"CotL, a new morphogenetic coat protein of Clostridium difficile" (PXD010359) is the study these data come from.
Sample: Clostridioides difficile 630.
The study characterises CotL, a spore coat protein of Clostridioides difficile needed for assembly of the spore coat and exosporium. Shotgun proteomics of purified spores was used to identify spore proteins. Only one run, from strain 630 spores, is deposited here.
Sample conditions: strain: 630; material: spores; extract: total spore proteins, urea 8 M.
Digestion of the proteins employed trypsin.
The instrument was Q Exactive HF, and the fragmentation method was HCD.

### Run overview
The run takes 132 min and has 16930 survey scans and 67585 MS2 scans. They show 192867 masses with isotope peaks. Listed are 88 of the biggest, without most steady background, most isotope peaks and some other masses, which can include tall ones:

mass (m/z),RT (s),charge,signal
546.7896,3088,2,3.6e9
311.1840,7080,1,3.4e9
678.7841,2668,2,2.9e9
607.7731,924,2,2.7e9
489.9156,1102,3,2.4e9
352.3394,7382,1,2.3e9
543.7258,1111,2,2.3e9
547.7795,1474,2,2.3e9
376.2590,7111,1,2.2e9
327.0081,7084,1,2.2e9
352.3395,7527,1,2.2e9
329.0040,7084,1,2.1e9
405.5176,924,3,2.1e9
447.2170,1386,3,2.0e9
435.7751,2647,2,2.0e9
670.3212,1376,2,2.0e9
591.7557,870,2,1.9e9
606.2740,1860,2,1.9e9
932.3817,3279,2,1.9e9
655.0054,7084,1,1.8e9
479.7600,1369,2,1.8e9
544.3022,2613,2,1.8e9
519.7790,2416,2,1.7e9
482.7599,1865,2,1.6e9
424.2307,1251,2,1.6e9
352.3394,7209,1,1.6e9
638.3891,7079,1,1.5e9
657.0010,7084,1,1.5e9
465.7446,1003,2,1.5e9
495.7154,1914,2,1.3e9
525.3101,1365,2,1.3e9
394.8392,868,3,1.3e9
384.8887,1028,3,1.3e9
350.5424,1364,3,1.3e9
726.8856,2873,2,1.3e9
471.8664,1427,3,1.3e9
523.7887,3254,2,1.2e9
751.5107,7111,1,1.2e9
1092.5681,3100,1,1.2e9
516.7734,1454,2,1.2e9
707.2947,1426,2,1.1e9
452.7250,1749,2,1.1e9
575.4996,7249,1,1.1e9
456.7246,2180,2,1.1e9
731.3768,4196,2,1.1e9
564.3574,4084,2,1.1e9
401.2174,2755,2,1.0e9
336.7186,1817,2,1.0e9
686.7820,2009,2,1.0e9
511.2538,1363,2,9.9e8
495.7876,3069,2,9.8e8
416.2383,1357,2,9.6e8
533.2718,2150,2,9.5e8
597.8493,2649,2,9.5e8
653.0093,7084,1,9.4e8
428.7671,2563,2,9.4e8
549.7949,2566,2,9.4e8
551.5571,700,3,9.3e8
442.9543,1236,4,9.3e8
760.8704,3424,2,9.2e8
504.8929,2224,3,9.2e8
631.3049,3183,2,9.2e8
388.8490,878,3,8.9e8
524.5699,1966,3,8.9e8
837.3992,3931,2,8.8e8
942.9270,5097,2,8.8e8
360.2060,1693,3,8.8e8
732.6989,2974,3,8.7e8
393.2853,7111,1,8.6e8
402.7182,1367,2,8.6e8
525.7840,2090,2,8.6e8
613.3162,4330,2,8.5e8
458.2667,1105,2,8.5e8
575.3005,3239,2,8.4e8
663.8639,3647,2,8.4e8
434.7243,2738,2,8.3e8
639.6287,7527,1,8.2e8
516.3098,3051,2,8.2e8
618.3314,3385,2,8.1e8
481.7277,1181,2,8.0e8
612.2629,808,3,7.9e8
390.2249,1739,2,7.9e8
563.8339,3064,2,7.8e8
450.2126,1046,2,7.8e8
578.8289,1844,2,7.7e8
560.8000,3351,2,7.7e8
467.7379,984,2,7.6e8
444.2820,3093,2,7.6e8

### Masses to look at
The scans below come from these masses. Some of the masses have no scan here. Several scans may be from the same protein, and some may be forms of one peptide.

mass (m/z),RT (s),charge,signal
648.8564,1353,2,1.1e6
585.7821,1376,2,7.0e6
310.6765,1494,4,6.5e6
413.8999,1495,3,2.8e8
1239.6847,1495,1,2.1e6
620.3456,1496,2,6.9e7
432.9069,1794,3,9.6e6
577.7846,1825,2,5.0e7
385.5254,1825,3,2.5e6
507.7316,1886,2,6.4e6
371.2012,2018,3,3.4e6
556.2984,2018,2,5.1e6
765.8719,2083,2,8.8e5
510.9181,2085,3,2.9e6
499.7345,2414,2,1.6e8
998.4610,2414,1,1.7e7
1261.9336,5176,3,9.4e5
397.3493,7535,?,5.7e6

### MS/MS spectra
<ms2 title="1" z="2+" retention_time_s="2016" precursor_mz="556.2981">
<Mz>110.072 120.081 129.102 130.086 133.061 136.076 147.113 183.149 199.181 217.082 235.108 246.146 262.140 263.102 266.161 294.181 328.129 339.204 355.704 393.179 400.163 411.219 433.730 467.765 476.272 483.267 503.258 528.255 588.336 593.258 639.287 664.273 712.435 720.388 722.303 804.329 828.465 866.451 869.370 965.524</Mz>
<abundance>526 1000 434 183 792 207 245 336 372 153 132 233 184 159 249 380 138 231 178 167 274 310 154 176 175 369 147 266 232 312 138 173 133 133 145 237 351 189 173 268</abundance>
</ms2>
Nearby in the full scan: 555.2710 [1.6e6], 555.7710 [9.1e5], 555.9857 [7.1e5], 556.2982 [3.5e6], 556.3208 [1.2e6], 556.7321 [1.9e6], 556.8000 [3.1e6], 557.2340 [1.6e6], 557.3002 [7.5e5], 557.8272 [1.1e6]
Best candidate: FDHKPIQLN (prob. 0.98)
Annotated peaks: y1 = 133.06, y2 = 246.15, y6 = 712.44, b2 = 263.10, b3 = 400.16, b4 = 528.26, b7 = 866.45, b7++ = 433.73, b6-H2O = 720.39, a2 = 235.11, internal PIQ = 339.20, imm(H) = 110.07, imm(F) = 120.08

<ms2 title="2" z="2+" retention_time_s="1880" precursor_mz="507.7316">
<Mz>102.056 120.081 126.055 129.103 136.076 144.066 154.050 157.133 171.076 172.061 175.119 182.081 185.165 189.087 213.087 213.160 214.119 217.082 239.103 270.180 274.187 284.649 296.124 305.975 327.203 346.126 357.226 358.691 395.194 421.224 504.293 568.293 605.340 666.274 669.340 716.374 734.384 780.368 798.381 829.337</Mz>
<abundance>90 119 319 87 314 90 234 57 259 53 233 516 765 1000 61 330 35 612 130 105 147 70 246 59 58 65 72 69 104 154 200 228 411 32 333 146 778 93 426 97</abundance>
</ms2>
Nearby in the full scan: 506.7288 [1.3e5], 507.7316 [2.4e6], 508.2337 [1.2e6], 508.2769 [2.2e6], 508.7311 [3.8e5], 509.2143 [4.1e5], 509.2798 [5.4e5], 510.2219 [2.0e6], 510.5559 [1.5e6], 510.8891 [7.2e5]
Best candidate: SEETFM[Oxidation]VR (prob. 0.99)
Annotated peaks: y1 = 175.12, y2 = 274.19, y3 = 421.22, y4 = 568.29, y4++ = 284.65, y5 = 669.34, y6 = 798.38, b2 = 217.08, b3 = 346.13, y3-CH4SO = 357.23, y4-CH4SO = 504.29, y5-CH4SO = 605.34, y6-CH4SO = 734.38, y6-H2O = 780.37, a2 = 189.09, imm(E) = 102.06, imm(F) = 120.08

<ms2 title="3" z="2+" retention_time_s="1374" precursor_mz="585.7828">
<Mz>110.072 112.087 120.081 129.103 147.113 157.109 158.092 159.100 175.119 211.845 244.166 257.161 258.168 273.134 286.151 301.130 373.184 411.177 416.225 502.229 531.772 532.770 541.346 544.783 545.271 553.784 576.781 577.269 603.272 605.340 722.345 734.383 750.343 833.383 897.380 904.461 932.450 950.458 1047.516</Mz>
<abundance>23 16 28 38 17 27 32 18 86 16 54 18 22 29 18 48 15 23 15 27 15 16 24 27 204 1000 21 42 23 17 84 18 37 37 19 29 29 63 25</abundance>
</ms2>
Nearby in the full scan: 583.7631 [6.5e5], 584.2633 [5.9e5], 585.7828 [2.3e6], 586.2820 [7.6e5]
Against scan 2, this peptide measures about 156.10 Da heavier. Recurring here: scan 2's y1. Shifted by that mass: that scan's b2 to 373.18 (b3 here), b3 to 502.23 (b4 here).
Best candidate: RSEETFM[Oxidation]VR (prob. 0.99)
Annotated peaks: y1 = 175.12, b3 = 373.18, b4 = 502.23, b5 = 603.27, b6 = 750.34, b7 = 897.38, y1-H2O = 157.11, y1-NH3 = 158.09, y2-NH3 = 257.16, y5-CH4SO = 605.34, y6-CH4SO = 734.38, y8-CH4SO = 950.46, b7-CH4SO = 833.38, b8-CH4SO = 932.45, a6 = 722.35, precursor-CH4SO++ = 553.78, precursor-H2O++ = 576.78, precursor-NH3++ = 577.27, imm(R-NH3) = 112.09, imm(F) = 120.08

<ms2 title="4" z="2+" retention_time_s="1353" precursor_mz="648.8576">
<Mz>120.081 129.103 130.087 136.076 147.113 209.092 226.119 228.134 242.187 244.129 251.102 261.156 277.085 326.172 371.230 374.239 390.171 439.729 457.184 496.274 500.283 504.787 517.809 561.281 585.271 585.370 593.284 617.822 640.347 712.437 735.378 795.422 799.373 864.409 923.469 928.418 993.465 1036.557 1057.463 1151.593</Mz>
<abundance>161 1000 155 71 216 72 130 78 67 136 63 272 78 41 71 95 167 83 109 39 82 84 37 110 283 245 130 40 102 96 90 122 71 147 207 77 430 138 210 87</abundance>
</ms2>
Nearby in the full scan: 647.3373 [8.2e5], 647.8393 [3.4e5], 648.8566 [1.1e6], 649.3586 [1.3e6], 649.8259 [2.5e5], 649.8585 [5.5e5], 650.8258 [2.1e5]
Best candidate: FDH[Carbamidomethyl]KPIQLNK (prob. 0.40); alternatively [Carbamidomethyl]-FDHKPIQLNK (prob. 0.35)
Annotated peaks for the first candidate: y1 = 147.11, y2 = 261.16, y3 = 374.24, y6 = 712.44, y8++ = 517.81, b3 = 457.18, b4 = 585.27, b6 = 795.42, b7 = 923.47, b8 = 1036.56, y1-H2O = 129.10, y1-NH3 = 130.09, y2-NH3 = 244.13, precursor-NH3++ = 640.35, imm(F) = 120.08

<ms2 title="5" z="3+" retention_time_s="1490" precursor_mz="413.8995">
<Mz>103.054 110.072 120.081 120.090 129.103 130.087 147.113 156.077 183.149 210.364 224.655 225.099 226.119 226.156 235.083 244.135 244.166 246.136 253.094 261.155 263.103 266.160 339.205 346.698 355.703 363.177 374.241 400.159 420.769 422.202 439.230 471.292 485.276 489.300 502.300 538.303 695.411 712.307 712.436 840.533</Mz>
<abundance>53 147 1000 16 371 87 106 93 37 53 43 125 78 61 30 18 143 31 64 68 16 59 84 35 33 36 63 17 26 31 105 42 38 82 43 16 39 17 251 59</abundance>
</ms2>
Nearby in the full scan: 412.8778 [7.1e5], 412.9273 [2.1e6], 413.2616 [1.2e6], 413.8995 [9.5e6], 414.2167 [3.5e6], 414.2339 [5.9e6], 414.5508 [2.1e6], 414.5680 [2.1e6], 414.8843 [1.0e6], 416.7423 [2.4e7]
Compared with scan 1, the neutral mass is about 128.10 Da heavier. The peaks in common include that scan's b2 and b3. Shifted by that mass: scan 1's y1 to 261.16 (y2 here), y2 to 374.24 (y3 here), y6 to 840.53 (y7 here).
Best candidate: FDHKPIQLNK (prob. 0.99)
Annotated peaks: y1 = 147.11, y2 = 261.16, y3 = 374.24, y4 = 502.30, y6 = 712.44, y7 = 840.53, y7++ = 420.77, y8++ = 489.30, b2 = 263.10, b3 = 400.16, y1-H2O = 129.10, y1-NH3 = 130.09, y4-NH3 = 485.28, y6-NH3 = 695.41, y9-NH3++ = 538.30, internal DH-CO = 225.10, internal KP = 226.16, internal DH = 253.09, internal HK = 266.16, internal PIQ = 339.21, imm(H) = 110.07, imm(F) = 120.08

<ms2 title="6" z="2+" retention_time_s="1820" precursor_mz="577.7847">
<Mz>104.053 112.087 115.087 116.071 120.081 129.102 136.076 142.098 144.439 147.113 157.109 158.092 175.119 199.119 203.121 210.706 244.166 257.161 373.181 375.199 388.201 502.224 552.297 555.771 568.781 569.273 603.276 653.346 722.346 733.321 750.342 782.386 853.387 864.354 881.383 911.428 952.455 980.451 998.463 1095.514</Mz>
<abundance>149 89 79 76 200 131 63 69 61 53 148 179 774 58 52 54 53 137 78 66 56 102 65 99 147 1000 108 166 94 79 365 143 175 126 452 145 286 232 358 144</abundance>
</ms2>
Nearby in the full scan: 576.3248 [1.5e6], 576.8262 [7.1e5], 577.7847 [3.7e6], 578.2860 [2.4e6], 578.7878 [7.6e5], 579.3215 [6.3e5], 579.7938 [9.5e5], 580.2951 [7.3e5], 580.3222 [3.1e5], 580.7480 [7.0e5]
Relative to scan 3, the neutral mass is about 16.00 Da lighter. Recurring here: scan 3's b3, b4, b5, b6 and y1. Shifted by that mass: that scan's b7 to 881.38.
Best candidate: RSEETFMVR (prob. 0.99)
Annotated peaks: y1 = 175.12, y4 = 552.30, y5 = 653.35, y6 = 782.39, y7 = 911.43, y8 = 998.46, b3 = 373.18, b4 = 502.22, b5 = 603.28, b6 = 750.34, b7 = 881.38, b8 = 980.45, y1-H2O = 157.11, y1-NH3 = 158.09, y2-NH3 = 257.16, y3-NH3 = 388.20, b6-NH3 = 733.32, b7-NH3 = 864.35, a6 = 722.35, a7 = 853.39, a8 = 952.46, precursor-H2O++ = 568.78, precursor-NH3++ = 569.27, imm(M) = 104.05, imm(R-NH3) = 112.09, imm(F) = 120.08

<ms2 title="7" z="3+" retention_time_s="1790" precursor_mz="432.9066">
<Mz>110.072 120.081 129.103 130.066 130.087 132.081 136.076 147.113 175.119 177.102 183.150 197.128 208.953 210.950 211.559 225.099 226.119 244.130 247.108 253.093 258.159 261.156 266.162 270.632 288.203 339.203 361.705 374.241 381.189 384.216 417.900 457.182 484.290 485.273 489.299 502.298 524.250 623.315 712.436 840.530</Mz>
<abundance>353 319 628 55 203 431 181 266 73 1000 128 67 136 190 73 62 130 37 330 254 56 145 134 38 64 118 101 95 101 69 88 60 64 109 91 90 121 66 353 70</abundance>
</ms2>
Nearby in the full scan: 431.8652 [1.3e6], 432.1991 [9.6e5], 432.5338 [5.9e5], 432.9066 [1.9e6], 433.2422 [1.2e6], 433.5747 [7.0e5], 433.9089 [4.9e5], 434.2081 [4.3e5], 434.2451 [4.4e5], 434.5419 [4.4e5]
Against scan 5, this peptide measures about 57.02 Da heavier. Recurring here: that scan's y1, y2, y3, y4, y6, y7 and y8++. Moved by the same mass: scan 5's b3 to 457.18.
Best candidate: [Carbamidomethyl]-FDHKPIQLNK (prob. 0.60); alternatively FDH[Carbamidomethyl]KPIQLNK (prob. 0.05); alternatively FD[Carbamidomethyl]HKPIQLNK (prob. 0.05)
Annotated peaks for the first candidate: y1 = 147.11, y2 = 261.16, y3 = 374.24, y4 = 502.30, y6 = 712.44, y7 = 840.53, y8++ = 489.30, b3 = 457.18, y1-H2O = 129.10, y1-NH3 = 130.09, y2-NH3 = 244.13, y4-H2O = 484.29, y4-NH3 = 485.27, a1 = 177.10, internal DH-CO = 225.10, internal DH = 253.09, internal HK = 266.16, internal PIQ = 339.20, internal DHK = 381.19, imm(H) = 110.07, imm(F) = 120.08

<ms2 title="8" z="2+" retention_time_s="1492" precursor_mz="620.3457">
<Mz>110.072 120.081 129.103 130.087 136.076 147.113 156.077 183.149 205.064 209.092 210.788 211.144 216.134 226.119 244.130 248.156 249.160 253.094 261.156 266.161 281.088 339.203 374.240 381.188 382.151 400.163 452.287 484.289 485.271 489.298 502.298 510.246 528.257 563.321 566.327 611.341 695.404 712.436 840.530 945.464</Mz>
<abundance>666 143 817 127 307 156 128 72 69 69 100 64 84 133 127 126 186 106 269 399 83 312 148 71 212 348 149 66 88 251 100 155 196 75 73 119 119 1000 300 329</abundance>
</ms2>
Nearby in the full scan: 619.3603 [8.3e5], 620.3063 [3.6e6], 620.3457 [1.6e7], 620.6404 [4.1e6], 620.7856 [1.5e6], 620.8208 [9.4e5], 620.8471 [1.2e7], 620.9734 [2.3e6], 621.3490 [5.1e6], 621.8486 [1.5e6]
Same neutral mass as scan 5, at another charge and at about the same time. Shared peaks include scan 5's b3, y1, y2, y3, y4, y6, y7 and y8++.
Best candidate: FDHKPIQLNK (prob. 0.99)
Annotated peaks: y1 = 147.11, y2 = 261.16, y3 = 374.24, y4 = 502.30, y6 = 712.44, y7 = 840.53, y8++ = 489.30, b3 = 400.16, b4 = 528.26, y1-H2O = 129.10, y1-NH3 = 130.09, y2-NH3 = 244.13, y4-H2O = 484.29, y4-NH3 = 485.27, y6-NH3 = 695.40, b3-H2O = 382.15, b4-H2O = 510.25, precursor-H2O++ = 611.34, internal PI-CO = 183.15, internal PI = 211.14, internal DH = 253.09, internal HK = 266.16, internal PIQ = 339.20, internal DHK = 381.19, internal PIQL = 452.29, internal PIQLN = 566.33, imm(H) = 110.07, imm(F) = 120.08

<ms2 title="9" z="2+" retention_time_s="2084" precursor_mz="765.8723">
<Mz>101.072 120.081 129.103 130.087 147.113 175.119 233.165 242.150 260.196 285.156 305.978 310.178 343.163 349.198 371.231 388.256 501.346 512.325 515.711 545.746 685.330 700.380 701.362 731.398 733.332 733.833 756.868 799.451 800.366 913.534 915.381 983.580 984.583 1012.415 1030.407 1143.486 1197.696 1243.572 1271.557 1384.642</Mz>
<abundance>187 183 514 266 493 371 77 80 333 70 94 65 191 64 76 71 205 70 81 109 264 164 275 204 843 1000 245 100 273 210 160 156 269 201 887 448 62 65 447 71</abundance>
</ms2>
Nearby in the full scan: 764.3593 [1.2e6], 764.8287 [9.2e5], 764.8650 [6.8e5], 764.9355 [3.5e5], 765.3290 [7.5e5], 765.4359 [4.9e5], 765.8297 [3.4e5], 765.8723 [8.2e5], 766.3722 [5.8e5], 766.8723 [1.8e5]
Best candidate: EGIRNDN[Deamidated]DDIQIK (prob. 0.98)
Annotated peaks: y1 = 147.11, y2 = 260.20, y3 = 388.26, y4 = 501.35, y6 = 731.40, y12++ = 701.36, b6 = 685.33, b6++ = 343.16, b7 = 800.37, b8 = 915.38, b9 = 1030.41, b9++ = 515.71, b10 = 1143.49, b11 = 1271.56, b12 = 1384.64, y1-H2O = 129.10, y1-NH3 = 130.09, y3-NH3 = 371.23, b9-H2O = 1012.42, precursor-H2O++ = 756.87, internal IQ = 242.15, imm(Q) = 101.07

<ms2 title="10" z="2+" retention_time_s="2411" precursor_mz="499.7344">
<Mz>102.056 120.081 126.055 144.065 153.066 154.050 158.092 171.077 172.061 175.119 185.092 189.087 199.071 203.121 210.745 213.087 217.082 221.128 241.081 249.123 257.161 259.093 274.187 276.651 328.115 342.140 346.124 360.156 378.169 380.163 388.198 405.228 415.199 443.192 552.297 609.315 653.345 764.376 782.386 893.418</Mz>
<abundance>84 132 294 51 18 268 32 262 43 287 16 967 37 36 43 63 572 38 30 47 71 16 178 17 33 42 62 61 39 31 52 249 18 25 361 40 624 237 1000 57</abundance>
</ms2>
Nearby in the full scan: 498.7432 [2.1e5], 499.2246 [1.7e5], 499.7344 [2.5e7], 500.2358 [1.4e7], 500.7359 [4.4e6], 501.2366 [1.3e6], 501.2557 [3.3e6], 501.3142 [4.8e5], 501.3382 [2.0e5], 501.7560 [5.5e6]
Compared with scan 2, this peptide measures about 15.99 Da lighter. Shared peaks include scan 2's b2, b3, y1 and y2. Moved by the same mass, divided by the ion's charge: scan 2's y3 to 405.23, y4 to 552.30, y4++ to 276.65, y5 to 653.35, y6 to 782.39.
Best candidate: SEETFMVR (prob. 0.99)
Annotated peaks: y1 = 175.12, y2 = 274.19, y3 = 405.23, y4 = 552.30, y4++ = 276.65, y5 = 653.35, y6 = 782.39, b2 = 217.08, b3 = 346.12, y1-NH3 = 158.09, y2-NH3 = 257.16, y3-NH3 = 388.20, y6-H2O = 764.38, y7-H2O = 893.42, b2-H2O = 199.07, b3-H2O = 328.12, a2 = 189.09, internal TF-CO = 221.13, internal EE-H2O = 241.08, internal TF = 249.12, internal EE = 259.09, internal ETF-H2O = 360.16, internal ETF = 378.17, internal TFM = 380.16, imm(E) = 102.06, imm(F) = 120.08

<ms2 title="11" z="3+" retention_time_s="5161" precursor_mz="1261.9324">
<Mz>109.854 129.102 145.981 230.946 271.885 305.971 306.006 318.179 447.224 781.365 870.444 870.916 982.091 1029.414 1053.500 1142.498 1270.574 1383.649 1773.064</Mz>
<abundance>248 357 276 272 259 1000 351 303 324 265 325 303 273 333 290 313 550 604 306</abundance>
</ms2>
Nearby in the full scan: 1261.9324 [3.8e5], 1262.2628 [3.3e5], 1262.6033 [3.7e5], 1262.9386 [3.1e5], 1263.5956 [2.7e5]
Best candidate: EGIRNDNDDIQIKDIVSVC[Carbamidomethyl]PTM[Oxidation]SIENSYIEGNK via the M+1 peak (prob. 0.90)
Annotated peaks: y3 = 318.18, y4 = 447.22, y9 = 1053.50, b9 = 1029.41, b10 = 1142.50, b11 = 1270.57, b12 = 1383.65, b15++ = 870.44, y1-H2O = 129.10, b7-H2O = 781.37

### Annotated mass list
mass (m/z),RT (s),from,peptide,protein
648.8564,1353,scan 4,FDH[Carbamidomethyl]KPIQLNK (only a guess),"sipL, if the peptide is right"
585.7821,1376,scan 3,RSEETFM[Oxidation]VR,sipL
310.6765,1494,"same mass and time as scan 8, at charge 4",FDHKPIQLNK,sipL
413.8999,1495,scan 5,FDHKPIQLNK,sipL
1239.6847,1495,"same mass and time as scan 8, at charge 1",FDHKPIQLNK,sipL
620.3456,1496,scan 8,FDHKPIQLNK,sipL
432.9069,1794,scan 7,[Carbamidomethyl]-FDHKPIQLNK (uncertain),"sipL, if the peptide is right"
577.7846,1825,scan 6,RSEETFMVR,sipL
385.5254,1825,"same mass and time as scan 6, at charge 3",RSEETFMVR,sipL
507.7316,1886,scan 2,SEETFM[Oxidation]VR,sipL
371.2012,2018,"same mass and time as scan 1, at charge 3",FDHKPIQLN,sipL
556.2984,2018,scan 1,FDHKPIQLN,sipL
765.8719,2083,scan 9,EGIRNDN[Deamidated]DDIQIK,sipL
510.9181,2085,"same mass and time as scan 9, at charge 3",EGIRNDN[Deamidated]DDIQIK,sipL
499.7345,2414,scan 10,SEETFMVR,sipL
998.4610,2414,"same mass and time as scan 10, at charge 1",SEETFMVR,sipL
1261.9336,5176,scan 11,EGIRNDNDDIQIKDIVSVC[Carbamidomethyl]PTM[Oxidation]SIENSYIEGNK via the M+1 peak,sipL
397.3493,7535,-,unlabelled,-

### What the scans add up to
- Scans 1, 2, 3, 5, 6, 8, 9, 10 and 11: 6 peptides of Spore coat protein (sipL, Q181G7). These scans cover residues 307-316 and 320-361 of its 516 residues. Scans 4 and 7 may belong here too.